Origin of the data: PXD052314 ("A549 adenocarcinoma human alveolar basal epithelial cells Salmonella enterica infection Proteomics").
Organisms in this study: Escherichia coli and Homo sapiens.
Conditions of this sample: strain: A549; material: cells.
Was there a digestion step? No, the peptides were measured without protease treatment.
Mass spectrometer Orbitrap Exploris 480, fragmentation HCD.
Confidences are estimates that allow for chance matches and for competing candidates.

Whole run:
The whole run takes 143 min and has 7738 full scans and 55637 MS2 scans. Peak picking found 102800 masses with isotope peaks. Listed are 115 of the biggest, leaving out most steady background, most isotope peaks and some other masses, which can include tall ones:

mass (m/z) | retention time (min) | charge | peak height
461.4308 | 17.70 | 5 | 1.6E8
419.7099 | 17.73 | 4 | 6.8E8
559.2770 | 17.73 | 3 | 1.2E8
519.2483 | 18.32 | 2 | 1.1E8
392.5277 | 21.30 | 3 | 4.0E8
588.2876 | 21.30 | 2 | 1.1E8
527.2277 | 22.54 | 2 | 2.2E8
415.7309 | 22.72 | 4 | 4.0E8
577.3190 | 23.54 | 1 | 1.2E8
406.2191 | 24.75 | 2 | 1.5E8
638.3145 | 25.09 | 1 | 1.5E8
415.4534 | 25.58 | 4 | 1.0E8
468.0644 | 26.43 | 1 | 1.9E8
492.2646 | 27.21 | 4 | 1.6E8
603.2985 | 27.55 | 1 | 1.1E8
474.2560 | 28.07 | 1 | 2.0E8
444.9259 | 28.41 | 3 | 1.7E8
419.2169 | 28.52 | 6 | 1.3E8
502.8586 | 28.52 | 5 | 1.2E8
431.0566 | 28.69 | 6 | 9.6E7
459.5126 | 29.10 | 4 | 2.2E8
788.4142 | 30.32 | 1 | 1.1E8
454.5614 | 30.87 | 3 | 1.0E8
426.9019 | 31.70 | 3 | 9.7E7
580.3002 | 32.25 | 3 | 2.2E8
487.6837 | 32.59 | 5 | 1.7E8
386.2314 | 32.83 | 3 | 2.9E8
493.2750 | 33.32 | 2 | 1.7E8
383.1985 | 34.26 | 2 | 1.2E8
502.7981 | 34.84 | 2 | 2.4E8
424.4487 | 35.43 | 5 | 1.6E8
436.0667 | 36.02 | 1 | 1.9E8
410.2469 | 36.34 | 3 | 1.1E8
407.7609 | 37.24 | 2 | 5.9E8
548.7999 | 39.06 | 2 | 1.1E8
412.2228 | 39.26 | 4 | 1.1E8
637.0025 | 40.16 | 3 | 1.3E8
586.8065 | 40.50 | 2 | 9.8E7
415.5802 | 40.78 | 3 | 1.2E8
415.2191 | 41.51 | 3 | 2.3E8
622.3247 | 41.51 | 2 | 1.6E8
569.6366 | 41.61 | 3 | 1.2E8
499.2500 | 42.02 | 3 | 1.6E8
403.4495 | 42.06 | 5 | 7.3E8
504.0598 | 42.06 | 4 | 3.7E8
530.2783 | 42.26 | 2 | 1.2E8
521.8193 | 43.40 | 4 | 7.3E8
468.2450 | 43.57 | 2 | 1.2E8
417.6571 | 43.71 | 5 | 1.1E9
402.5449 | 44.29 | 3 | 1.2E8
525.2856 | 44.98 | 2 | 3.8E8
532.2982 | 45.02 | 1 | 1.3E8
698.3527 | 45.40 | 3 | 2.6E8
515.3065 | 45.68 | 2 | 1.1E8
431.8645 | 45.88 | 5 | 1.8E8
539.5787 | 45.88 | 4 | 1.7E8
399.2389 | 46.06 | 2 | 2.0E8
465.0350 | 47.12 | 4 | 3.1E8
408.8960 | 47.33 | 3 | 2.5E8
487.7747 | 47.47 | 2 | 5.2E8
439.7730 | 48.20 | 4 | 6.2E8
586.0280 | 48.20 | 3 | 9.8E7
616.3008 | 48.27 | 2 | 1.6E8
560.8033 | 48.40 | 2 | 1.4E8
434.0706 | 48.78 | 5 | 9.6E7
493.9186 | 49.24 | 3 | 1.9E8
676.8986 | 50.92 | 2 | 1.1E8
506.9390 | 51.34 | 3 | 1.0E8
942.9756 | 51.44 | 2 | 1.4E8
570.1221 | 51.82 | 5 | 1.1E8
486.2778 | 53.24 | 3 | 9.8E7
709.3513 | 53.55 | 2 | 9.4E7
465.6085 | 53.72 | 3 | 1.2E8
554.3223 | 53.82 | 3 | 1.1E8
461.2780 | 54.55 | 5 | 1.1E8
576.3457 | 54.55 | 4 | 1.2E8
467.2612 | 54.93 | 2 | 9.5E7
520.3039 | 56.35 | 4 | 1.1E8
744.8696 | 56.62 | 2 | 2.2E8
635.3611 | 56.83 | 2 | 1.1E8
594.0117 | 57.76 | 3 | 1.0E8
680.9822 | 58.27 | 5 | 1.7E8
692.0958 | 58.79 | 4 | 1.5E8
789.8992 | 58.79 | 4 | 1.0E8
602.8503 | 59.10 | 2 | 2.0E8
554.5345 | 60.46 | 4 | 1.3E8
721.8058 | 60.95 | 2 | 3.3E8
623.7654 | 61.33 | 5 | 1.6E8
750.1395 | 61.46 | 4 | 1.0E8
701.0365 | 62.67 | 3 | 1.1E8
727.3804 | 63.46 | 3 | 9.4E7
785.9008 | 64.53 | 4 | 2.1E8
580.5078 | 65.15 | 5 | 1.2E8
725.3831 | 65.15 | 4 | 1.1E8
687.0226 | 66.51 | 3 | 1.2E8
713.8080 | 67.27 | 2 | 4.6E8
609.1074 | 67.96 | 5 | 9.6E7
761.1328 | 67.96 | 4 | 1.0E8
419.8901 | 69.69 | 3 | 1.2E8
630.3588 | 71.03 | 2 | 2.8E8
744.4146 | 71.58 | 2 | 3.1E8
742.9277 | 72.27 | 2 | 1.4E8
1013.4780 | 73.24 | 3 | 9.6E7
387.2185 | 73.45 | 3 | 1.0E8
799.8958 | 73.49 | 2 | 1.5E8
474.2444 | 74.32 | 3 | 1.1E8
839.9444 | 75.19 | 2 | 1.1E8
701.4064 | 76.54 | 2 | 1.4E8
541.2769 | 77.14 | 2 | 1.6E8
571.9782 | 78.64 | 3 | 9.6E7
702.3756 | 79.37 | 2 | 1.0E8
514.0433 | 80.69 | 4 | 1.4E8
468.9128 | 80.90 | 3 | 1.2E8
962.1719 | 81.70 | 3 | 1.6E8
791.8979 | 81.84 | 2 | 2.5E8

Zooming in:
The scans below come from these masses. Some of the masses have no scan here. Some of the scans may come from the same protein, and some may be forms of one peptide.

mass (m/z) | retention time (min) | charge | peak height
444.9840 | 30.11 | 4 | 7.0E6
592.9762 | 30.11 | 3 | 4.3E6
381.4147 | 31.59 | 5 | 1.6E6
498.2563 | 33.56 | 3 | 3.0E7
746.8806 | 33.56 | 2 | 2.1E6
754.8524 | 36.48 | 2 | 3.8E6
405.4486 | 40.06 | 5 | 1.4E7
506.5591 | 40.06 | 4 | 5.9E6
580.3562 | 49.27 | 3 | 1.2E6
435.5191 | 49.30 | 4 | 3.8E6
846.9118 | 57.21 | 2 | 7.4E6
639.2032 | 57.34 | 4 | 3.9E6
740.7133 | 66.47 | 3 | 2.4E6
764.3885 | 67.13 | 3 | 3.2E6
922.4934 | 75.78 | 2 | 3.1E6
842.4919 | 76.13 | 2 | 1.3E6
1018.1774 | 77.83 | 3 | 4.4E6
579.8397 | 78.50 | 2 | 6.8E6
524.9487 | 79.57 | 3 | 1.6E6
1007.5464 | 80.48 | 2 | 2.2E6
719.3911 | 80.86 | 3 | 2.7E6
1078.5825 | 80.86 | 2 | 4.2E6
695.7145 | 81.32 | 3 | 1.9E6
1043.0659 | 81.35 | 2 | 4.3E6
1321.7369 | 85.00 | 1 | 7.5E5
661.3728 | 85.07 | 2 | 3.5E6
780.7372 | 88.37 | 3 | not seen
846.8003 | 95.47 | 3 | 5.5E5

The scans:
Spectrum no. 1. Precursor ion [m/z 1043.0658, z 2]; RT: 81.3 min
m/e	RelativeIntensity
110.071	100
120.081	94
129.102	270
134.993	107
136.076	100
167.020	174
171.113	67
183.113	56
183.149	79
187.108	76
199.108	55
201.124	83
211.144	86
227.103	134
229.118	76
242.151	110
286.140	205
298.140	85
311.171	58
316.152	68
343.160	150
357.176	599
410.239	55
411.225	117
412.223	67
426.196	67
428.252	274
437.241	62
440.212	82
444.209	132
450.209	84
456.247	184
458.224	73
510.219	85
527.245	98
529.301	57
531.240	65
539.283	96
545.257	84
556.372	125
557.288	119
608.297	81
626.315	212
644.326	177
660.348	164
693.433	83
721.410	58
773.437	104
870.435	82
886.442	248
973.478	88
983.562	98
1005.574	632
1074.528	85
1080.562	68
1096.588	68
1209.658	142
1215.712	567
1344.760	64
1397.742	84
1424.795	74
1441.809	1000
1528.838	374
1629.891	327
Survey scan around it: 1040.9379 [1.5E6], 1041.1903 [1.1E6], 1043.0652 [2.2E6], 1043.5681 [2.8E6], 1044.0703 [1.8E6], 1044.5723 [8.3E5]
Fragment matches: imm(H) = 110.071; int. GL = 171.113; int. VT-H2O = 183.113; int. PL-CO = 183.149; int. PT = 199.108; int. VT = 201.124; int. PL = 211.144; int. PE = 227.103; int. LD = 229.118; b3+ = 242.151; int. GLD = 286.140; int. DVT-H2O = 298.140; int. DVT = 316.152; b4+ = 357.176; a5+ = 428.252; int. PEPL = 437.241; int. PTNH = 450.209; b5+ = 456.247; a6+ = 529.301; b6-H2O+ = 539.283; y5+ = 556.372; b6+ = 557.288; b7-H2O+ = 626.315; b7+ = 644.326; int. PLPTNH = 660.348; y6+ = 693.433; y13++ = 721.410; y9+ = 1005.574; b11+ = 1080.562; y11+ = 1215.712; y12+ = 1344.760; y13-NH3+ = 1424.795; y13+ = 1441.809; y14+ = 1528.838; y15+ = 1629.891
Candidate: AGLDVTSPEPLPTNHPLLTL
Match probability: 99%
Could also be: none found
Source protein: Glyoxylate reductase/hydroxypyruvate reductase (GRHPR, Q9UBQ7)

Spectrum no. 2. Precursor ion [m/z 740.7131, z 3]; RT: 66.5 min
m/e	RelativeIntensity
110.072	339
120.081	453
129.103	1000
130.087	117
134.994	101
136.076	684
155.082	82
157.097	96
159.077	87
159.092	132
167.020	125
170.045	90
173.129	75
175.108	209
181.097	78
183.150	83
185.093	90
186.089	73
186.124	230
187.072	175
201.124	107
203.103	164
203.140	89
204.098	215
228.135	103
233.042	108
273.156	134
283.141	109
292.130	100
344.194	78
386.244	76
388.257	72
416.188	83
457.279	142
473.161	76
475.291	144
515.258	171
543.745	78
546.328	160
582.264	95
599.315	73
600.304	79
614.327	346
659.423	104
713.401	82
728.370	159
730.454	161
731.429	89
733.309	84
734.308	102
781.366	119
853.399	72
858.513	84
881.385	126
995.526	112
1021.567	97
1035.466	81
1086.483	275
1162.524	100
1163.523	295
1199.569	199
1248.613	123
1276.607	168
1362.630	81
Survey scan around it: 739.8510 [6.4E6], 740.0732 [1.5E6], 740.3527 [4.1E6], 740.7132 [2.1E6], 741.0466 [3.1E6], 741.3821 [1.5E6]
Fragment matches: imm(Y) = 136.076; y2+ = 203.140; int. SGK = 273.156; int. ASGK = 344.194; int. SGKI = 386.244; y4+ = 388.257; b4+ = 416.188; y5-H2O+ = 457.279; int. NQDD = 473.161; y5+ = 475.291; b5+ = 515.258; b10++ = 543.745; y6+ = 546.328; b6+ = 614.327; b7+ = 728.370; y8+ = 730.454; b14++ = 781.366; y9+ = 858.513; y10+ = 1021.567; b10+ = 1086.483; b11+ = 1199.569; b12+ = 1362.630
Candidate: SRGDVVNQDDLYQALASGKIA
Match probability: 99%
Could also be: none found
Source protein: Glyoxylate reductase/hydroxypyruvate reductase (GRHPR, Q9UBQ7)

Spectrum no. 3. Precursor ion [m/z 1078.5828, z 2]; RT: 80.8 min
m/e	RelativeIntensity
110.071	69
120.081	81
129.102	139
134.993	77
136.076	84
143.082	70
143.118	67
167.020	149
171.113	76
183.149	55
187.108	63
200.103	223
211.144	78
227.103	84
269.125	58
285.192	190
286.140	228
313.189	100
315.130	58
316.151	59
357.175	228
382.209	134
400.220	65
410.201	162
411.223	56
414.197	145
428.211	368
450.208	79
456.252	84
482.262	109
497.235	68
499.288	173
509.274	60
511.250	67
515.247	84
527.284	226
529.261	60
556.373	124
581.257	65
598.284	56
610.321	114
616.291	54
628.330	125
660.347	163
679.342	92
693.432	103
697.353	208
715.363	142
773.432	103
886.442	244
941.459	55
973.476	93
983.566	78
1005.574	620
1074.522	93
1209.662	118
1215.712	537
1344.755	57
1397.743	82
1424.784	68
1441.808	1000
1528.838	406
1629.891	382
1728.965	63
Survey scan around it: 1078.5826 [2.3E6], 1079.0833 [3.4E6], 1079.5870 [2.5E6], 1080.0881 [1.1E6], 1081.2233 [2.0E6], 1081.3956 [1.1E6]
Against scan 1, the neutral mass is about 71.03 Da heavier. The peaks in common include that scan's y5+, y6+, y9+, y11+, y12+, y13+, y14+ and y15+. Shifted by that mass: scan 1's b3+ to 313.189 (b4+ here), b4+ to 428.211 (b5+ here), b5+ to 527.284 (b6+ here), b6+ to 628.330 (b7+ here), b7+ to 715.363 (b8+ here).
Fragment matches: imm(H) = 110.071; b2+ = 143.082; int. GL-CO = 143.118; int. GL = 171.113; int. PL-CO = 183.149; b3+ = 200.103; int. PL = 211.144; int. PE = 227.103; a4+ = 285.192; int. GLD = 286.140; b4+ = 313.189; int. DVT = 316.151; int. AGLD = 357.175; a5+ = 400.220; b5-H2O+ = 410.201; b5+ = 428.211; int. PTNH = 450.208; a6+ = 499.288; b6-H2O+ = 509.274; b6+ = 527.284; y5+ = 556.373; b7-H2O+ = 610.321; b7+ = 628.330; int. PLPTNH = 660.347; y6+ = 693.432; b8-H2O+ = 697.353; b8+ = 715.363; b10+ = 941.459; y9+ = 1005.574; y11+ = 1215.712; y12+ = 1344.755; y13-NH3+ = 1424.784; y13+ = 1441.808; y14+ = 1528.838; y15+ = 1629.891; y16+ = 1728.965
Candidate: AAGLDVTSPEPLPTNHPLLTL
Match probability: 99%
Could also be: none found
Source protein: Glyoxylate reductase/hydroxypyruvate reductase (GRHPR, Q9UBQ7)

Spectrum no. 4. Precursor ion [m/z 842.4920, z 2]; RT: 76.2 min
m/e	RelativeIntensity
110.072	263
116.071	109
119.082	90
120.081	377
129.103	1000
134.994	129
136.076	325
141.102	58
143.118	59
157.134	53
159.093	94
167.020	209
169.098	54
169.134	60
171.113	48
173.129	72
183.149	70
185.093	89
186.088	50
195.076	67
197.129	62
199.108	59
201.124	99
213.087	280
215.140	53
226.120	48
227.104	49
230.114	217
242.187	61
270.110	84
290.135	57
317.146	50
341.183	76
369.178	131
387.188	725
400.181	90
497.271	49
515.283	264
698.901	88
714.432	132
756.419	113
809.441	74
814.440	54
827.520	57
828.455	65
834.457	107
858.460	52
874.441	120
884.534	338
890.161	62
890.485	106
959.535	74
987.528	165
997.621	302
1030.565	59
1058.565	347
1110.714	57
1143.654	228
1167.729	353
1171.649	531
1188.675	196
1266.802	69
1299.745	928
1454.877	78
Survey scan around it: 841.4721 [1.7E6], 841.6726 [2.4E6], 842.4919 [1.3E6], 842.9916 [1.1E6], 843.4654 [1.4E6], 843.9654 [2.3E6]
Fragment matches: b2-NH3+ = 213.087; b2+ = 230.114; b3+ = 317.146; b4-H2O+ = 400.181; y7+ = 714.432; y8+ = 827.520; y9+ = 884.534; y10+ = 997.621; y11+ = 1110.714; y12+ = 1167.729; y13+ = 1266.802; y15+ = 1454.877
Candidate: TQSTVGIIGLGRIGQAI
Match probability: 99%
Could also be: none found
Source protein: Glyoxylate reductase/hydroxypyruvate reductase (GRHPR, Q9UBQ7)

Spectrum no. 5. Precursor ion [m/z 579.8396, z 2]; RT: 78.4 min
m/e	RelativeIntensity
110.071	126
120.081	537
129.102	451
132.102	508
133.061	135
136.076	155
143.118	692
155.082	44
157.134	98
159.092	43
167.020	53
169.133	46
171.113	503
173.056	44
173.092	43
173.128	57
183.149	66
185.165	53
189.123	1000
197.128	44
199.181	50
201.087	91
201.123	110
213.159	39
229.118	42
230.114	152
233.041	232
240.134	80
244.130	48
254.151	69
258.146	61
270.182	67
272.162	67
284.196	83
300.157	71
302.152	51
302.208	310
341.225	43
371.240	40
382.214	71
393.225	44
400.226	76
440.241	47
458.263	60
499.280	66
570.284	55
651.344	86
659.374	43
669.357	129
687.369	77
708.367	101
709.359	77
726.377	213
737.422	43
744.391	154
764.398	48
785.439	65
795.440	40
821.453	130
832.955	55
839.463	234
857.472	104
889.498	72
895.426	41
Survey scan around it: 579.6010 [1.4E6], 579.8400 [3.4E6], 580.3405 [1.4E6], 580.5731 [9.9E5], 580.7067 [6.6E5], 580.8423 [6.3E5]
Fragment matches: y1+ = 132.102; a2+ = 143.118; b2+ = 171.113; int. TV-CO = 173.128; y2+ = 189.123; int. TV = 201.123; int. TQ = 230.114; int. TVG-H2O = 240.134; b3-H2O+ = 254.151; int. TVG = 258.146; int. VGI = 270.182; b3+ = 272.162; y3-H2O+ = 284.196; y3+ = 302.208; b4-H2O+ = 382.214; b4+ = 400.226; b6-H2O+ = 570.284; a7+ = 659.374; b7-H2O+ = 669.357; b7+ = 687.369; b8-H2O+ = 726.377; b8+ = 744.391; b9-H2O+ = 839.463; b9+ = 857.472
Candidate: GLTQSTVGIIGL
Match probability: 99%
Could also be: none found
Source protein: Glyoxylate reductase/hydroxypyruvate reductase (GRHPR, Q9UBQ7)

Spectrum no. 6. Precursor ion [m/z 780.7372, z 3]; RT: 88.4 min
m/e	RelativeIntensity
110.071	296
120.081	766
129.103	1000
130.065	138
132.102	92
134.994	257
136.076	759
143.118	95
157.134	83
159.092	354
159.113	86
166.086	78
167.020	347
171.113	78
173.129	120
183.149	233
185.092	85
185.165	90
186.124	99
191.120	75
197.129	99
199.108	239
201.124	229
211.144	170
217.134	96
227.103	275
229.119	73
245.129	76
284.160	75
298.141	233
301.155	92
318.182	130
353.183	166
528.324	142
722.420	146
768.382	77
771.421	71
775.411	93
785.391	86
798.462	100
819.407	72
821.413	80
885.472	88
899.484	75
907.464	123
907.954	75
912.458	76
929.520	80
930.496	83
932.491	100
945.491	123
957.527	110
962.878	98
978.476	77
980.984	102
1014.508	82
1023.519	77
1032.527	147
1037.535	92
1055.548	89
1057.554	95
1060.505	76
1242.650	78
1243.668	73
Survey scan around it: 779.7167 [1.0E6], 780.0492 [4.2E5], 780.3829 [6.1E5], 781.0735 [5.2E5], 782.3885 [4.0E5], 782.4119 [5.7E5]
Fragment matches: y1+ = 132.102; imm(W) = 159.092; a2+ = 199.108; b2+ = 227.103; b3+ = 298.141; y2+ = 318.182; y4+ = 528.324; b7+ = 768.382; y7+ = 929.520; y18++ = 1057.554
Candidate: PEAIEEVKNGGWTSWKPLWL
Match probability: 90%
Could also be: none found
Source protein: Glyoxylate reductase/hydroxypyruvate reductase (GRHPR, Q9UBQ7)

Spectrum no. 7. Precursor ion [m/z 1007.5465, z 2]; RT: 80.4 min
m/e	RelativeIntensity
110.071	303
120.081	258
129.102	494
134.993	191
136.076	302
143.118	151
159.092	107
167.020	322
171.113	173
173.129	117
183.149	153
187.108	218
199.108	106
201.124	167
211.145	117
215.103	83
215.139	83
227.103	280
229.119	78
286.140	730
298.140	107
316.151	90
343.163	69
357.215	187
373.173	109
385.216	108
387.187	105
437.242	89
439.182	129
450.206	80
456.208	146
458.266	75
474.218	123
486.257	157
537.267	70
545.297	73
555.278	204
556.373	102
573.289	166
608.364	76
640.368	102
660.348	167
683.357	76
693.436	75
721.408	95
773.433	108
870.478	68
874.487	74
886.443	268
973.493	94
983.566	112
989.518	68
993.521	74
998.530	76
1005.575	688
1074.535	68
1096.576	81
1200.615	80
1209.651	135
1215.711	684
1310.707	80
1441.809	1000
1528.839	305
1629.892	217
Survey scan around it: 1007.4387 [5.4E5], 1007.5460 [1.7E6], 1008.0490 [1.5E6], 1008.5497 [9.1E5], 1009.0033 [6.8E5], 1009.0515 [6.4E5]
Relative to scan 1, the neutral mass is about 71.04 Da lighter. Shared peaks include scan 1's y5+, y6+, y9+, y11+, y13+, y13++, y14+ and y15+. Shifted by that mass: that scan's b3+ to 171.113 (b2+ here), b4+ to 286.140 (b3+ here), b6+ to 486.257 (b5+ here), b7+ to 573.289 (b6+ here).
Fragment matches: imm(H) = 110.071; a2+ = 143.118; b2+ = 171.113; int. VT-CO = 173.129; int. PL-CO = 183.149; int. DV-CO = 187.108; int. PT = 199.108; int. VT = 201.124; int. PL = 211.145; int. DV = 215.103; y2-H2O+ = 215.139; int. PE = 227.103; int. LD = 229.119; b3+ = 286.140; int. DVT-H2O = 298.140; int. DVT = 316.151; int. PEPL = 437.242; b5+ = 486.257; a6+ = 545.297; b6-H2O+ = 555.278; y5+ = 556.373; b6+ = 573.289; y11++ = 608.364; int. PLPTNH = 660.348; y6+ = 693.436; y13++ = 721.408; y9+ = 1005.575; y11+ = 1215.711; y13+ = 1441.809; y14+ = 1528.839; y15+ = 1629.892
Candidate: GLDVTSPEPLPTNHPLLTL
Match probability: 99%
Could also be: none found
Source protein: Glyoxylate reductase/hydroxypyruvate reductase (GRHPR, Q9UBQ7)

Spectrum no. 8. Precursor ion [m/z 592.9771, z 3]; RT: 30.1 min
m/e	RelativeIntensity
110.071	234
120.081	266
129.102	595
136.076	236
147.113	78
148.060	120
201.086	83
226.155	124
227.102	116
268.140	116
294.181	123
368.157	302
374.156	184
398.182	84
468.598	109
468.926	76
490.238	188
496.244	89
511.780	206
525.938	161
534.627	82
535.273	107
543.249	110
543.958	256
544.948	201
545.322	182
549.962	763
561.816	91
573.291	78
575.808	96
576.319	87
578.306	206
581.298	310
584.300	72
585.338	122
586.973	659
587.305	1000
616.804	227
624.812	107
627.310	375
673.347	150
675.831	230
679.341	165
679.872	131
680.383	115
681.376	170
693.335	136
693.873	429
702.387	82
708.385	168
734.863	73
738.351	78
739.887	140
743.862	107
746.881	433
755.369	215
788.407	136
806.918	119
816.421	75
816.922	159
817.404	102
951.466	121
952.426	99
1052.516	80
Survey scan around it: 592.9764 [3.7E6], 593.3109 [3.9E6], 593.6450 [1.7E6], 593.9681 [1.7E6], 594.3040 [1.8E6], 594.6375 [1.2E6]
Fragment matches: imm(F) = 120.081; imm(Y) = 136.076; y1+ = 148.060; int. PE = 227.102; b2-NH3+ = 268.140; y3+ = 374.156; b8++ = 511.780; y9++ = 535.273; b4+ = 545.322; b9++ = 575.808; precursor-H2O+++ = 586.973; precursor-NH3+++ = 587.305; y10++ = 616.804; y5+ = 627.310; y11++ = 673.347; b11-NH3++ = 693.873; b11++ = 702.387; b5+ = 708.385; y12++ = 746.881; y6+ = 755.369; b13-NH3++ = 806.918; y13-NH3++ = 816.421; y8-NH3+ = 951.466; y9-NH3+ = 1052.516
Candidate: QRFLYTGRQPRPEE
Match probability: 99%
Could also be: none found
Source protein: Glyoxylate reductase/hydroxypyruvate reductase (GRHPR, Q9UBQ7)

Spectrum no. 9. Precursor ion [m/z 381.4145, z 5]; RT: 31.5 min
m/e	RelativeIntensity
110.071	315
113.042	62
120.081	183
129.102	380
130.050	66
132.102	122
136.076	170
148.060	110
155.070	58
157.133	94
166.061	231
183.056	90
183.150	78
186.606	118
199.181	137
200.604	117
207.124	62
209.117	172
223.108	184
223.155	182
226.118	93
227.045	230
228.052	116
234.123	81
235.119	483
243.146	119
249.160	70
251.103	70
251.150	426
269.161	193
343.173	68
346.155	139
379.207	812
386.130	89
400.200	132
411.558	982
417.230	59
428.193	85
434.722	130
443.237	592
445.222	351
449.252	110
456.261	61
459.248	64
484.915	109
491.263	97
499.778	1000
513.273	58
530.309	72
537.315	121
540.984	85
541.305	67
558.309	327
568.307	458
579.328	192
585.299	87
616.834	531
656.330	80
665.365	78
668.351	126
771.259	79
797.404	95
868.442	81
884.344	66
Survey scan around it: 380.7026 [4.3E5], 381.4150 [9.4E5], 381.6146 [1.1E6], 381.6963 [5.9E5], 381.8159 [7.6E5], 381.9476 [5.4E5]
Fragment matches: imm(H) = 110.071; int. PH-CO = 207.124; int. HI-CO = 223.155; b2-NH3+ = 226.118; int. PH = 235.119; b2+ = 243.146; int. HI = 251.150; b3+ = 346.155; y10+++ = 379.207; y11+++ = 411.558; a4+ = 417.230; b4-NH3+ = 428.193; y8-NH3++ = 434.722; y8++ = 443.237; b4+ = 445.222; y12+++ = 449.252; b14+++ = 491.263; y9++ = 499.778; a5+ = 530.309; b5+ = 558.309; y10++ = 568.307; y11++ = 616.834; y8-NH3+ = 868.442
Candidate: KNCVILPHIGSATHRTR
Match probability: 99%
Could also be: none found
Source protein: Glyoxylate reductase/hydroxypyruvate reductase (GRHPR, Q9UBQ7)
Probable co-eluting peptide: ADRLEAAEMYRKA, 4+, precursor 381.70. Ions: b3+ = 343.173; y4+ = 537.315; b5+ = 585.299; y5+ = 668.351

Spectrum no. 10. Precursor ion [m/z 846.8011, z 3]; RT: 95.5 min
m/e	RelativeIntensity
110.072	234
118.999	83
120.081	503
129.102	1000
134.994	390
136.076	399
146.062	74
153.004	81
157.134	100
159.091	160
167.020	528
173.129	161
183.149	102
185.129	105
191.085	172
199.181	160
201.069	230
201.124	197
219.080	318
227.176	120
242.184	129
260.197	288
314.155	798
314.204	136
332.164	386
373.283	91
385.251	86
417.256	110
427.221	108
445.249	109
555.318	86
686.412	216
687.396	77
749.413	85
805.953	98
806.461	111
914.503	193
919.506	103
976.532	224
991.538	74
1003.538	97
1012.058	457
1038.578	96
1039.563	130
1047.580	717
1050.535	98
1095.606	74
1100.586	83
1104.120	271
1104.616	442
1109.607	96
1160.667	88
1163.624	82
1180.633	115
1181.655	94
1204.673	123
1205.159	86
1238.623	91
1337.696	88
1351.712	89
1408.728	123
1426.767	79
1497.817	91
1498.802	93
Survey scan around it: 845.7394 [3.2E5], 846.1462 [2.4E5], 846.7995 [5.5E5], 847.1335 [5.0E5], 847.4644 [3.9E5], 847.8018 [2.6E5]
Fragment matches: int. LA-CO = 157.134; int. SL-CO = 173.129; int. LA = 185.129; a2+ = 191.085; int. LL-CO = 199.181; b2-H2O+ = 201.069; int. SL = 201.124; b2+ = 219.080; int. LL = 227.176; y2+ = 260.197; b3-H2O+ = 314.155; b3+ = 332.164; y3+ = 373.283; a4+ = 417.256; int. PSEL = 427.221; b4+ = 445.249; int. PSELK = 555.318; y6+ = 686.412; y14++ = 749.413; y15++ = 805.953; y15++ M+1 = 806.461; y8+ = 914.503; y17++ = 919.506; y18++ = 976.532; y19-NH3++ = 1003.538; y19++ = 1012.058; y20-H2O++ = 1038.578; y20++ = 1047.580; b11-NH3+ = 1095.606; y21++ = 1104.120; y21++ M+1 = 1104.616; y22++ = 1160.667; y13+ = 1426.767; y14+ = 1497.817
Candidate: MSLLAANNLLAGLRGEPMPSELKL
Match probability: 99%
Could also be: none found
Source protein: Glyoxylate reductase/hydroxypyruvate reductase (GRHPR, Q9UBQ7)

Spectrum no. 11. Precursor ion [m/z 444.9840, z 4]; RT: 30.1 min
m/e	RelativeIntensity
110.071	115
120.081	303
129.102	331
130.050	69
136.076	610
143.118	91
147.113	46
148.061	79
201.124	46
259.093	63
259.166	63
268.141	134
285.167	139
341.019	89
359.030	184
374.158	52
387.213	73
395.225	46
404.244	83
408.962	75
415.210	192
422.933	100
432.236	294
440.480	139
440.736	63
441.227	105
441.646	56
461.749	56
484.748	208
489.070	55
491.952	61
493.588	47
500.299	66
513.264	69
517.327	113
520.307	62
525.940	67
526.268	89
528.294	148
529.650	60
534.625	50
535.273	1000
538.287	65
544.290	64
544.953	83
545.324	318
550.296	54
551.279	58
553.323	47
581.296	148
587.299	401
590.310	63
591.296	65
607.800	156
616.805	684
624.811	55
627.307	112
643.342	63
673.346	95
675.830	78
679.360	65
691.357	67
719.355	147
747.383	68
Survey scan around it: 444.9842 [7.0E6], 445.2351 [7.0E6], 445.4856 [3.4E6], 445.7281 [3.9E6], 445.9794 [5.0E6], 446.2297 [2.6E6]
The same neutral mass as scan 8, in a different charge state and at about the same time. Shared peaks include that scan's b4+, y1+, y3+, y5+, y9++, y10++ and y11++.
Fragment matches: imm(F) = 120.081; y1-H2O+ = 130.050; imm(Y) = 136.076; y1+ = 148.061; y2-H2O+ = 259.093; b2-NH3+ = 268.141; b2+ = 285.167; y3+ = 374.158; a3+ = 404.244; b3-NH3+ = 415.210; b3+ = 432.236; precursor-H2O++++ = 440.480; y8++ = 484.748; a4+ = 517.327; y9-H2O++ = 526.268; b4-NH3+ = 528.294; y9++ = 535.273; b4+ = 545.324; y13+++ = 550.296; y10-H2O++ = 607.800; y10++ = 616.805; y5+ = 627.307; y11++ = 673.346; b5-NH3+ = 691.357
Candidate: QRFLYTGRQPRPEE
Match probability: 99%
Could also be: none found
Source protein: Glyoxylate reductase/hydroxypyruvate reductase (GRHPR, Q9UBQ7)

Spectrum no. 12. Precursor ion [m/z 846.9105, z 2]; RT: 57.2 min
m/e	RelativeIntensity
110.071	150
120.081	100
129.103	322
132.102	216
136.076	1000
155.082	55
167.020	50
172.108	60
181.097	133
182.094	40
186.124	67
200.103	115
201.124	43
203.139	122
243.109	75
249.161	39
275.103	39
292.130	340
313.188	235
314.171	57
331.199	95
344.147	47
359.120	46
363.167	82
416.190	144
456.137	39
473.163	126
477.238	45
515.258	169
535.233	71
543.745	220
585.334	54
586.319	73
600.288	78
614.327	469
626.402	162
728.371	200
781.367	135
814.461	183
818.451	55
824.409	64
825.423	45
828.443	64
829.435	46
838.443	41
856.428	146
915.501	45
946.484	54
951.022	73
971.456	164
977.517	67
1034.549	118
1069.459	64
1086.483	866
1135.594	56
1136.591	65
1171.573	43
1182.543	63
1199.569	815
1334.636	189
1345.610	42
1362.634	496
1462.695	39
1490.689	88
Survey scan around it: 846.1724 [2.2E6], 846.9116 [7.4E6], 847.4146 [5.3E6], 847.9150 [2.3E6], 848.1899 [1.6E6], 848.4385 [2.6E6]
Compared with scan 2, the neutral mass is about 527.31 Da lighter. The peaks in common include scan 2's b5+, b6+, b7+, b10+, b10++, b11+, b12+ and b14++. Shifted by that mass: that scan's y8+ to 203.139 (y2+ here), y9+ to 331.199 (y3+ here).
Fragment matches: y1+ = 132.102; imm(Y) = 136.076; int. QA-CO = 172.108; int. QA = 200.103; y2+ = 203.139; int. NQ = 243.109; int. YQ = 292.130; y3-H2O+ = 313.188; y3-NH3+ = 314.171; y3+ = 331.199; int. DDL = 344.147; int. QDD = 359.120; int. YQA = 363.167; b4+ = 416.190; int. NQDD = 473.163; y4-NH3+ = 477.238; b5+ = 515.258; b10-NH3++ = 535.233; b10++ = 543.745; b11++ = 600.288; b6+ = 614.327; b7+ = 728.371; b14++ = 781.367; b8+ = 856.428; b9+ = 971.456; b10-NH3+ = 1069.459; b10+ = 1086.483; a11+ = 1171.573; b11-NH3+ = 1182.543; b11+ = 1199.569; a12+ = 1334.636; b12-NH3+ = 1345.610; b12+ = 1362.634; a13+ = 1462.695; b13+ = 1490.689
Candidate: SRGDVVNQDDLYQAL
Match probability: 99%
Could also be: none found
Source protein: Glyoxylate reductase/hydroxypyruvate reductase (GRHPR, Q9UBQ7)

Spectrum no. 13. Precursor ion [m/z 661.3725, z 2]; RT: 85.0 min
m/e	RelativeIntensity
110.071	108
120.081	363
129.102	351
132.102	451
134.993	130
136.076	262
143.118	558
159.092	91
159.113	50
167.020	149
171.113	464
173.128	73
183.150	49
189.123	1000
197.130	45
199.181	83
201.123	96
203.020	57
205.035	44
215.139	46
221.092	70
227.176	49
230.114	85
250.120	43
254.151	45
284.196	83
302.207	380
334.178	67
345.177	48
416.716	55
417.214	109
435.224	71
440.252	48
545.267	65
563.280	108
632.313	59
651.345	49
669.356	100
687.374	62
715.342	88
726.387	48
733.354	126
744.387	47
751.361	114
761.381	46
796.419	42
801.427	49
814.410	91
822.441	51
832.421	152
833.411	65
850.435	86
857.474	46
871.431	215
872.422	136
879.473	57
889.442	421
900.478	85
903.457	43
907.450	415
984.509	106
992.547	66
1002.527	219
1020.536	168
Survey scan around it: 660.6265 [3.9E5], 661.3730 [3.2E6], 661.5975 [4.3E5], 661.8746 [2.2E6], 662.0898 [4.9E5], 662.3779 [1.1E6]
Compared with scan 5, the neutral mass is about 163.07 Da heavier. Shared peaks include scan 5's y1+, y2+ and y3+. Moved by the same mass: that scan's b2+ to 334.178 (b3+ here), b3+ to 435.224 (b4+ here), b4+ to 563.280 (b5+ here), b7+ to 850.435 (b8+ here), b8+ to 907.450 (b9+ here).
Fragment matches: y1+ = 132.102; imm(Y) = 136.076; y2-H2O+ = 171.113; int. TV-CO = 173.128; y2+ = 189.123; int. LT-H2O = 197.130; int. II-CO = 199.181; int. TV = 201.123; int. LT = 215.139; b2+ = 221.092; int. II = 227.176; int. TQ = 230.114; y3-H2O+ = 284.196; y3+ = 302.207; b3+ = 334.178; int. STVG = 345.177; b4-H2O+ = 417.214; b4+ = 435.224; b5-H2O+ = 545.267; b5+ = 563.280; b7-H2O+ = 733.354; b7+ = 751.361; b8-H2O+ = 832.421; b8-NH3+ = 833.411; b8+ = 850.435; b9-H2O+ = 889.442; b9+ = 907.450; a10+ = 992.547; b10-H2O+ = 1002.527; b10+ = 1020.536
Candidate: YGLTQSTVGIIGL
Match probability: 99%
Could also be: none found
Source protein: Glyoxylate reductase/hydroxypyruvate reductase (GRHPR, Q9UBQ7)

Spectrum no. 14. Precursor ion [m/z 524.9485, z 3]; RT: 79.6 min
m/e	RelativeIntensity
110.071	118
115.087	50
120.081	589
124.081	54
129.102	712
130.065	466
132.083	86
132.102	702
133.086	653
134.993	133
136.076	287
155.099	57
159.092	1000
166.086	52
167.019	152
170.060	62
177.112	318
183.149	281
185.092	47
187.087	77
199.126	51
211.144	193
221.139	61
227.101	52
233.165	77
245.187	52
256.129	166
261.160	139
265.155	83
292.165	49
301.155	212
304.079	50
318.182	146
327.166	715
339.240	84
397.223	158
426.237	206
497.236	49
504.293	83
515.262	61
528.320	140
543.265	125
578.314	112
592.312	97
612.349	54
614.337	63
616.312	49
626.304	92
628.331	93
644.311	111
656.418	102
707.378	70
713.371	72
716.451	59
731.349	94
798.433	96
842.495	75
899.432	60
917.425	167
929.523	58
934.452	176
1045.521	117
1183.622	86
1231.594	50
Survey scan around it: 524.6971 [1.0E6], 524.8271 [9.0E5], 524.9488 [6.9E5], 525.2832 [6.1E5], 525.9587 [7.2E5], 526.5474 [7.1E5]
Against scan 6, this peptide measures about 767.37 Da lighter. Recurring here: scan 6's y1+, y2+, y4+ and y7+.
Fragment matches: y1+ = 132.102; imm(W) = 159.092; y2+ = 318.182; int. KPL = 339.240; int. PLW = 397.223; y4+ = 528.320; b5+ = 543.265; b6-H2O+ = 626.304; b11++ = 628.331; b6+ = 644.311; y5+ = 656.418; b7+ = 731.349; y6+ = 842.495; b8+ = 917.425; y7+ = 929.523; b9+ = 1045.521
Candidate: KNGGWTSWKPLWL
Match probability: 99%
Could also be: none found
Source protein: Glyoxylate reductase/hydroxypyruvate reductase (GRHPR, Q9UBQ7)

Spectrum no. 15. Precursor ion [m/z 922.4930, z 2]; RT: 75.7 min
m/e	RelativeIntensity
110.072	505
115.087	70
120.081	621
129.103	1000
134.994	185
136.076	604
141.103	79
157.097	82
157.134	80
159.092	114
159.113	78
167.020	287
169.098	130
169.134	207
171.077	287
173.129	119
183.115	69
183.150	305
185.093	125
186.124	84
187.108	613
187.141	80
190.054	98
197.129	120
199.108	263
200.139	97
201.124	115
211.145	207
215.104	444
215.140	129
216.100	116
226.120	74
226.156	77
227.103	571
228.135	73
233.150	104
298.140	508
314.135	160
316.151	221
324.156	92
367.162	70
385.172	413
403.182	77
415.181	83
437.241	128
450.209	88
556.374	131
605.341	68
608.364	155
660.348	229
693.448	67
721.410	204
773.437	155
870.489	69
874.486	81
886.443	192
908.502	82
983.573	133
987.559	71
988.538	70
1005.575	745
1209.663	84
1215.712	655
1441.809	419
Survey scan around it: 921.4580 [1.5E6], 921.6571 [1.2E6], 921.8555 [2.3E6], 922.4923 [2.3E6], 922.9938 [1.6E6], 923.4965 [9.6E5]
Against scan 7, the neutral mass is about 170.11 Da lighter. Shared peaks include scan 7's y5+, y9+, y11+, y11++, y13+ and y13++. Moved by the same mass: that scan's b5+ to 316.151 (b3+ here), b6+ to 403.182 (b4+ here).
Fragment matches: imm(H) = 110.072; int. SP-CO = 157.097; int. VT-CO = 173.129; int. PL-CO = 183.150; int. SP = 185.093; a2+ = 187.108; int. PT = 199.108; int. VT = 201.124; int. PL = 211.145; b2+ = 215.104; y2-H2O+ = 215.140; int. TN = 216.100; int. PE = 227.103; y2+ = 233.150; b3-H2O+ = 298.140; int. SPE = 314.135; b3+ = 316.151; int. PEP = 324.156; b4-H2O+ = 385.172; b4+ = 403.182; int. TSPE = 415.181; int. PEPL = 437.241; int. PTNH = 450.209; y5+ = 556.374; y11++ = 608.364; int. PLPTNH = 660.348; y13++ = 721.410; y9-H2O+ = 987.559; y9-NH3+ = 988.538; y9+ = 1005.575; y11+ = 1215.712; y13+ = 1441.809
Candidate: DVTSPEPLPTNHPLLTL
Match probability: 99%
Could also be: none found
Source protein: Glyoxylate reductase/hydroxypyruvate reductase (GRHPR, Q9UBQ7)

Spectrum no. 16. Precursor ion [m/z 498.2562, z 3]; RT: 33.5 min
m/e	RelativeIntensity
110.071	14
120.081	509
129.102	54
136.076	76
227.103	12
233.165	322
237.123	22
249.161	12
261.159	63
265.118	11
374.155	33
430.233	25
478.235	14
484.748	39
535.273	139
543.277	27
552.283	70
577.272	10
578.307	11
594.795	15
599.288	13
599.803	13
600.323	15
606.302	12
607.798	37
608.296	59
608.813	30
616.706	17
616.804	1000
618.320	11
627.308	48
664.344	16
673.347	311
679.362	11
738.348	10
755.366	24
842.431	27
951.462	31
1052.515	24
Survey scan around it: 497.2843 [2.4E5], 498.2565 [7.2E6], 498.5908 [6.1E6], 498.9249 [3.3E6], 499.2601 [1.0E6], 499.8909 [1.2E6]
Compared with scan 11, the neutral mass is about 284.16 Da lighter. The peaks in common include scan 11's y3+, y5+, y8++, y9++ and y10++. Shifted by that mass: that scan's b4+ to 261.159 (b2+ here).
Fragment matches: imm(F) = 120.081; imm(Y) = 136.076; int. PE = 227.103; a2+ = 233.165; int. YT-CO = 237.123; b2+ = 261.159; int. YT = 265.118; y3+ = 374.155; y8++ = 484.748; y9++ = 535.273; b10-NH3++ = 600.323; y10-H2O++ = 607.798; y10-NH3++ = 608.296; y10++ = 616.804; y5+ = 627.308; b11-H2O++ = 664.344; b11++ = 673.347; y6+ = 755.366; y8-NH3+ = 951.462; y9-NH3+ = 1052.515
Candidate: FLYTGRQPRPEE
Match probability: 99%
Could also be: none found
Source protein: Glyoxylate reductase/hydroxypyruvate reductase (GRHPR, Q9UBQ7)

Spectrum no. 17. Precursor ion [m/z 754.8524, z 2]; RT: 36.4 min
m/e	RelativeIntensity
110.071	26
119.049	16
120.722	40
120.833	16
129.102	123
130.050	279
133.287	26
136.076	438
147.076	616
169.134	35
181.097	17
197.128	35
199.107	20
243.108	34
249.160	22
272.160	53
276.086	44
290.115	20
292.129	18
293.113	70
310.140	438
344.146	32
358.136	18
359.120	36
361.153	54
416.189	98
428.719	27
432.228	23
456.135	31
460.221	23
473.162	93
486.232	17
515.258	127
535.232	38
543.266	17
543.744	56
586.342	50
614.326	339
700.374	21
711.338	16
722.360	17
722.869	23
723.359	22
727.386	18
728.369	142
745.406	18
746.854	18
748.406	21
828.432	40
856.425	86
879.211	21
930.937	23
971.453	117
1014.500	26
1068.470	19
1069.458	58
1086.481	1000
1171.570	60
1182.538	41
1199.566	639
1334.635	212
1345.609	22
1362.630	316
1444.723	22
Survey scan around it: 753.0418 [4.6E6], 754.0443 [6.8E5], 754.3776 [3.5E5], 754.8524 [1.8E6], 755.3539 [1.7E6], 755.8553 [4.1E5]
Relative to scan 12, this peptide measures about 184.12 Da lighter. Recurring here: that scan's b6+, b7+, b8+, b9+, b10+, b10++, b11+ and b12+.
Fragment matches: y1-NH3+ = 130.050; imm(Y) = 136.076; y1+ = 147.076; int. NQ = 243.108; y2-H2O+ = 292.129; y2-NH3+ = 293.113; y2+ = 310.140; int. DDL = 344.146; int. NQD = 358.136; int. QDD = 359.120; b4+ = 416.189; b8++ = 428.719; int. NQDD = 473.162; b9++ = 486.232; b5+ = 515.258; b10-NH3++ = 535.232; b10++ = 543.744; b6+ = 614.326; a7+ = 700.374; y12++ = 711.338; b7+ = 728.369; a8+ = 828.432; b8+ = 856.425; b9+ = 971.453; b10-H2O+ = 1068.470; b10-NH3+ = 1069.458; b10+ = 1086.481; a11+ = 1171.570; b11-NH3+ = 1182.538; b11+ = 1199.566; a12+ = 1334.635; b12-NH3+ = 1345.609; b12+ = 1362.630
Candidate: SRGDVVNQDDLYQ
Match probability: 99%
Could also be: none found
Source protein: Glyoxylate reductase/hydroxypyruvate reductase (GRHPR, Q9UBQ7)

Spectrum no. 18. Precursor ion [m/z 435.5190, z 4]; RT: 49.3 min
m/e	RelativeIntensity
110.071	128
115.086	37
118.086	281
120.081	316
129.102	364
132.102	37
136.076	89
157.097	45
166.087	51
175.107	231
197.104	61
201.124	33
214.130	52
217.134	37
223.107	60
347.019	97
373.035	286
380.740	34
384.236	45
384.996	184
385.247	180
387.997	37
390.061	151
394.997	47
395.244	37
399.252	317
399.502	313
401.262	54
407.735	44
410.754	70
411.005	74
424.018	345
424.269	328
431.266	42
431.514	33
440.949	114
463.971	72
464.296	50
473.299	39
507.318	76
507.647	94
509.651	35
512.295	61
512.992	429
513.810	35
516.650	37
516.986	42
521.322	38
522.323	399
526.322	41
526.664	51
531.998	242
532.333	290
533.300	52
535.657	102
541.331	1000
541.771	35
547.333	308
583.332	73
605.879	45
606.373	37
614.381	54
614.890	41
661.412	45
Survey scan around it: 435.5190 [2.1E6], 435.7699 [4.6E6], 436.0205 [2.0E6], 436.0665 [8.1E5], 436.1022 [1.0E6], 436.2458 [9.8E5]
Fragment matches: y1+ = 118.086; imm(F) = 120.081; y2-H2O+ = 157.097; y2+ = 175.107; b2-NH3+ = 197.104; b2+ = 214.130; b4+ = 384.236; precursor-NH3++++ = 431.266; precursor-NH3++++ M+1 = 431.514; b12+++ = 440.949; b13+++ = 473.299; b5+ = 512.295; y9-NH3++ = 513.810; y9++ = 522.323; b15+++ = 541.331; b6+ = 583.332; y11-NH3++ = 605.879; y11++ = 614.381
Candidate: GRIGQAIARRLKPFGV
Match probability: 99%
Could also be: none found
Source protein: Glyoxylate reductase/hydroxypyruvate reductase (GRHPR, Q9UBQ7)

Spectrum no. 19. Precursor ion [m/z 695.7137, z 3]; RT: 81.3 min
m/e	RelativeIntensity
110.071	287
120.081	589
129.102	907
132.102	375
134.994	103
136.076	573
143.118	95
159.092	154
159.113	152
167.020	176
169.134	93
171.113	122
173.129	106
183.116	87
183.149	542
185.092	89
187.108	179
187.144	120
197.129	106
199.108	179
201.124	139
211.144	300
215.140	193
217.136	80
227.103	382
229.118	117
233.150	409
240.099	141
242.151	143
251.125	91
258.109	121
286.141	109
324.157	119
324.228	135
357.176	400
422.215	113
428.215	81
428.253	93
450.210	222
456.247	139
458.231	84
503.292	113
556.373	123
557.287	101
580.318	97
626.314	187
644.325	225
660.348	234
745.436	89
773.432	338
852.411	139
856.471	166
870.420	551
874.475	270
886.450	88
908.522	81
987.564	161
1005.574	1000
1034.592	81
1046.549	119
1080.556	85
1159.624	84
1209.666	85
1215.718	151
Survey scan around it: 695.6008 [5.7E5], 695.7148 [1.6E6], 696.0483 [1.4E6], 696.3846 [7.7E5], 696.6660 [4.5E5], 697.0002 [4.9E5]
Same neutral mass as scan 1, in a different charge state and at about the same time. Recurring here: scan 1's b4+, b5+, b6+, b7+, b11+, y5+, y9+ and y11+.
Fragment matches: imm(H) = 110.071; y1+ = 132.102; y2-H2O+ = 215.140; y2+ = 233.150; b3+ = 242.151; int. GLD = 286.141; int. PEP = 324.157; int. PLL = 324.228; b4+ = 357.176; a5+ = 428.253; int. PTNH = 450.210; b5+ = 456.247; y9++ = 503.292; y5+ = 556.373; b6+ = 557.287; b7-H2O+ = 626.314; b7+ = 644.325; int. PLPTNH = 660.348; b9-H2O+ = 852.411; y16-NH3++ = 856.471; b9+ = 870.420; y8+ = 908.522; y9-H2O+ = 987.564; y9+ = 1005.574; b11+ = 1080.556; y11+ = 1215.718
Candidate: AGLDVTSPEPLPTNHPLLTL
Match probability: 99%
Could also be: none found
Source protein: Glyoxylate reductase/hydroxypyruvate reductase (GRHPR, Q9UBQ7)

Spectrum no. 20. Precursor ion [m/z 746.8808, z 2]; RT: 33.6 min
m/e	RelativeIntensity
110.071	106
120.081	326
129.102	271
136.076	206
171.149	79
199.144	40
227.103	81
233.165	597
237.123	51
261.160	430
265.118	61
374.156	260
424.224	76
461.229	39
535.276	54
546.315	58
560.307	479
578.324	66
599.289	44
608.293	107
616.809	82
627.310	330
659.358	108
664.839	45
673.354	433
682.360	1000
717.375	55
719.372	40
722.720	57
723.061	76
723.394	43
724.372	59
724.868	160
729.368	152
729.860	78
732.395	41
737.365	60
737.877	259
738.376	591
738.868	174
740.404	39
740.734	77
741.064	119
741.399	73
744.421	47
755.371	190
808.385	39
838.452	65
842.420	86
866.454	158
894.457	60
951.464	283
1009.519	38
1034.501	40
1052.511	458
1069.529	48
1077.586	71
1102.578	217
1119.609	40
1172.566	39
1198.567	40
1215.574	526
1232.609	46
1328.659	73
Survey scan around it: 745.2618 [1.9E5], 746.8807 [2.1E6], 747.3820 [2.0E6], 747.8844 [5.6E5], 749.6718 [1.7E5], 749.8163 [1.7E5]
The same neutral mass as scan 16, at another charge and at about the same time. Recurring here: scan 16's b2+, b11++, y3+, y5+, y6+, y9++ and y10++.
Fragment matches: imm(F) = 120.081; imm(Y) = 136.076; int. PE = 227.103; a2+ = 233.165; int. YT-CO = 237.123; b2+ = 261.160; int. YT = 265.118; y3+ = 374.156; b3+ = 424.224; y9++ = 535.276; b9++ = 560.307; y10-NH3++ = 608.293; y10++ = 616.809; y5+ = 627.310; b11-NH3++ = 664.839; b11++ = 673.354; y6-H2O+ = 737.365; precursor-H2O++ = 737.877; precursor-NH3++ = 738.376; y6+ = 755.371; b7+ = 866.454; y8-NH3+ = 951.464; y9-NH3+ = 1052.511; y9+ = 1069.529; b9-NH3+ = 1102.578; b9+ = 1119.609; y10-NH3+ = 1215.574; y10+ = 1232.609
Candidate: FLYTGRQPRPEE
Match probability: 99%
Could also be: none found
Source protein: Glyoxylate reductase/hydroxypyruvate reductase (GRHPR, Q9UBQ7)

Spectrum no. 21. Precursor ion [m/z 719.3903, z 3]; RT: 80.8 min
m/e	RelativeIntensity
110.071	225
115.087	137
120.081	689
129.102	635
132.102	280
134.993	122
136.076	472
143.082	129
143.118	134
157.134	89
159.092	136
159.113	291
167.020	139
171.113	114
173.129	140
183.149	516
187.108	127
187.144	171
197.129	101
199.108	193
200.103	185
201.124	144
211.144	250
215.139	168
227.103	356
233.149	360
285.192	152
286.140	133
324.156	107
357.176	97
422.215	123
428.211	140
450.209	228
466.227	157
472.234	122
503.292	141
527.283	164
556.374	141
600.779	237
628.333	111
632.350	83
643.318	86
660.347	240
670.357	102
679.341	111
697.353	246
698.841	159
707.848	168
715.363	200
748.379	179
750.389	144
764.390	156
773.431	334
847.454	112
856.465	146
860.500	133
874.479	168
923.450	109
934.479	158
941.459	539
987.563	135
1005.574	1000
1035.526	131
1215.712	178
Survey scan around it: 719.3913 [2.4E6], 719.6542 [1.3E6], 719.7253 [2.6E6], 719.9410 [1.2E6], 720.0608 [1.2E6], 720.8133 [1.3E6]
The same neutral mass as scan 3, in a different charge state and at about the same time. Shared peaks include that scan's b5+, b6+, b7+, b8+, b10+, y5+, y9+ and y11+.
Fragment matches: imm(H) = 110.071; a2+ = 115.087; y1+ = 132.102; b2+ = 143.082; b3+ = 200.103; y2-H2O+ = 215.139; y2+ = 233.149; int. GLD = 286.140; int. PEP = 324.156; int. AGLD = 357.176; b5+ = 428.211; int. PTNH = 450.209; y9++ = 503.292; b6+ = 527.283; y5+ = 556.374; b7+ = 628.333; int. PLPTNH = 660.347; b8-H2O+ = 697.353; b8+ = 715.363; y16-NH3++ = 856.465; b10-H2O+ = 923.450; b10+ = 941.459; y9-H2O+ = 987.563; y9+ = 1005.574; y11+ = 1215.712
Candidate: AAGLDVTSPEPLPTNHPLLTL
Match probability: 99%
Could also be: none found
Source protein: Glyoxylate reductase/hydroxypyruvate reductase (GRHPR, Q9UBQ7)

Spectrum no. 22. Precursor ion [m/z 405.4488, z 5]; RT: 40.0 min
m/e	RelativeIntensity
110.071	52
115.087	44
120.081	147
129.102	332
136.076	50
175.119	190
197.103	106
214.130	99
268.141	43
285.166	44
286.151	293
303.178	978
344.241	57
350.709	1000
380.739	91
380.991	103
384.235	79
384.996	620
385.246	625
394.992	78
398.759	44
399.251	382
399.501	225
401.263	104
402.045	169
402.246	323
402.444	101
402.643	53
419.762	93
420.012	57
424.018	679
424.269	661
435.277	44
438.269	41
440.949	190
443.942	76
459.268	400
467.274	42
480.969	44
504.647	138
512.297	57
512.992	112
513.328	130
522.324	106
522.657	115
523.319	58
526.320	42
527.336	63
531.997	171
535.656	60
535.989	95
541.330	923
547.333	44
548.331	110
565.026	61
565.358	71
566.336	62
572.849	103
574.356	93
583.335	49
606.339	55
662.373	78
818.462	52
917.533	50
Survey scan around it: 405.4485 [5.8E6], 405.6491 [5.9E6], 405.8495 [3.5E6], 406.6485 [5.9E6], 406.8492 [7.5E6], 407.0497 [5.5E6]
Against scan 18, this peptide measures about 284.16 Da heavier. Shared peaks include scan 18's b2+, b4+, b5+, b6+, b12+++ and b15+++. Moved by the same mass: that scan's y1+ to 402.246 (y3+ here), y2+ to 459.268 (y4+ here).
Fragment matches: imm(F) = 120.081; y1+ = 175.119; b2-NH3+ = 197.103; b2+ = 214.130; y2-H2O+ = 285.166; y2-NH3+ = 286.151; y2+ = 303.178; b4+ = 384.235; precursor-NH3^5 = 402.045; y3+ = 402.246; b12+++ = 440.949; y4+ = 459.268; y12+++ = 480.969; y13+++ = 504.647; b5+ = 512.297; b14+++ = 522.324; b14+++ M+1 = 522.657; b15+++ = 541.330; y14+++ = 547.333; y15+++ = 566.336; b16+++ = 574.356; b6+ = 583.335; y5+ = 606.339
Candidate: GRIGQAIARRLKPFGVQR
Match probability: 99%
Could also be: none found
Source protein: Glyoxylate reductase/hydroxypyruvate reductase (GRHPR, Q9UBQ7)

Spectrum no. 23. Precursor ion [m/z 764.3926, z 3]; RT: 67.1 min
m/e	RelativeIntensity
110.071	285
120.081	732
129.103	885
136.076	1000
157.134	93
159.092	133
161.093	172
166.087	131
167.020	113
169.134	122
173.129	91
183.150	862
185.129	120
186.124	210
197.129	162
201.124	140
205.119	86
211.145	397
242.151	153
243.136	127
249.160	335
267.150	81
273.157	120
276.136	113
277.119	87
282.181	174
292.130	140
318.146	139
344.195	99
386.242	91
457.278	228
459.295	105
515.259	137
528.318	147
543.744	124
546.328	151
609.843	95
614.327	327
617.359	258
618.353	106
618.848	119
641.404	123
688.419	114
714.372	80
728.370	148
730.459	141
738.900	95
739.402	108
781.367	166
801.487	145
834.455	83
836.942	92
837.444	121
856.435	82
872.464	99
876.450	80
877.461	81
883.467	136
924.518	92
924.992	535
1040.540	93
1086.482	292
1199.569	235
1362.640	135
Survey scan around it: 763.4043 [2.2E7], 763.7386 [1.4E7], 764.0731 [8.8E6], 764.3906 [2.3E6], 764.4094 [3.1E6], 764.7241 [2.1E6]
Against scan 2, this peptide measures about 71.04 Da heavier. The peaks in common include scan 2's b5+, b6+, b7+, b10+, b10++, b11+, b12+ and b14++. Shifted by that mass: that scan's y4+ to 459.295 (y5+ here), y5+ to 546.328 (y6+ here), y6+ to 617.359 (y7+ here), y8+ to 801.487 (y9+ here).
Fragment matches: imm(Y) = 136.076; y2+ = 161.093; int. SGK = 273.157; int. ASGK = 344.195; int. SGKI = 386.242; y5+ = 459.295; b5+ = 515.259; y6-H2O+ = 528.318; b10++ = 543.744; y6+ = 546.328; b6+ = 614.327; y7+ = 617.359; b7+ = 728.370; y8+ = 730.459; b14++ = 781.367; y9+ = 801.487; b8+ = 856.435; b10+ = 1086.482; b11+ = 1199.569; b12+ = 1362.640
Candidate: SRGDVVNQDDLYQALASGKIAA
Match probability: 99%
Could also be: none found
Source protein: Glyoxylate reductase/hydroxypyruvate reductase (GRHPR, Q9UBQ7)

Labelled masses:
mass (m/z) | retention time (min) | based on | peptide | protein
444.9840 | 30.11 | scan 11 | QRFLYTGRQPRPEE | GRHPR
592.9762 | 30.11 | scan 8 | QRFLYTGRQPRPEE | GRHPR
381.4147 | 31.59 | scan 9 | KNCVILPHIGSATHRTR | GRHPR
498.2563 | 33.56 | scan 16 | FLYTGRQPRPEE | GRHPR
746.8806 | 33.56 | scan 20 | FLYTGRQPRPEE | GRHPR
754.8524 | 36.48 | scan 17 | SRGDVVNQDDLYQ | GRHPR
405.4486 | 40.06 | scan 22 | GRIGQAIARRLKPFGVQR | GRHPR
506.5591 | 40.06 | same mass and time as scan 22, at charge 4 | GRIGQAIARRLKPFGVQR | GRHPR
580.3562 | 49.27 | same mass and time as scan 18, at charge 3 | GRIGQAIARRLKPFGV | GRHPR
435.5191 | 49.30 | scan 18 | GRIGQAIARRLKPFGV | GRHPR
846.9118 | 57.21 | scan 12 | SRGDVVNQDDLYQAL | GRHPR
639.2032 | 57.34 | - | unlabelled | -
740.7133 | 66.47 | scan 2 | SRGDVVNQDDLYQALASGKIA | GRHPR
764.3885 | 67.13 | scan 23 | SRGDVVNQDDLYQALASGKIAA | GRHPR
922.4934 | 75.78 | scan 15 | DVTSPEPLPTNHPLLTL | GRHPR
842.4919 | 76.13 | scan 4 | TQSTVGIIGLGRIGQAI | GRHPR
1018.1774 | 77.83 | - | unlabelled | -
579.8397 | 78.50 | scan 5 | GLTQSTVGIIGL | GRHPR
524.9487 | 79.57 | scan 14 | KNGGWTSWKPLWL | GRHPR
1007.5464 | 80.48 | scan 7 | GLDVTSPEPLPTNHPLLTL | GRHPR
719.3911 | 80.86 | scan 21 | AAGLDVTSPEPLPTNHPLLTL | GRHPR
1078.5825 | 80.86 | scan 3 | AAGLDVTSPEPLPTNHPLLTL | GRHPR
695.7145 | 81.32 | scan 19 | AGLDVTSPEPLPTNHPLLTL | GRHPR
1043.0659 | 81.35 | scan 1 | AGLDVTSPEPLPTNHPLLTL | GRHPR
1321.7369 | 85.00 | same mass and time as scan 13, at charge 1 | YGLTQSTVGIIGL | GRHPR
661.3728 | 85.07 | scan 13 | YGLTQSTVGIIGL | GRHPR
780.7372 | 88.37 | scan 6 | PEAIEEVKNGGWTSWKPLWL | GRHPR
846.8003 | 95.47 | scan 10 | MSLLAANNLLAGLRGEPMPSELKL | GRHPR

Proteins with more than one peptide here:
- Scans 1, 2, 3, 4, 5, 6, 7, 8, 9, 10, 11, 12, 13, 14, 15, 16, 17, 18, 19, 20, 21, 22 and 23: 19 peptides of Glyoxylate reductase/hydroxypyruvate reductase (GRHPR, Q9UBQ7). These scans cover residues 127-146, 149-191, 244-302 and 305-328 of its 328 residues.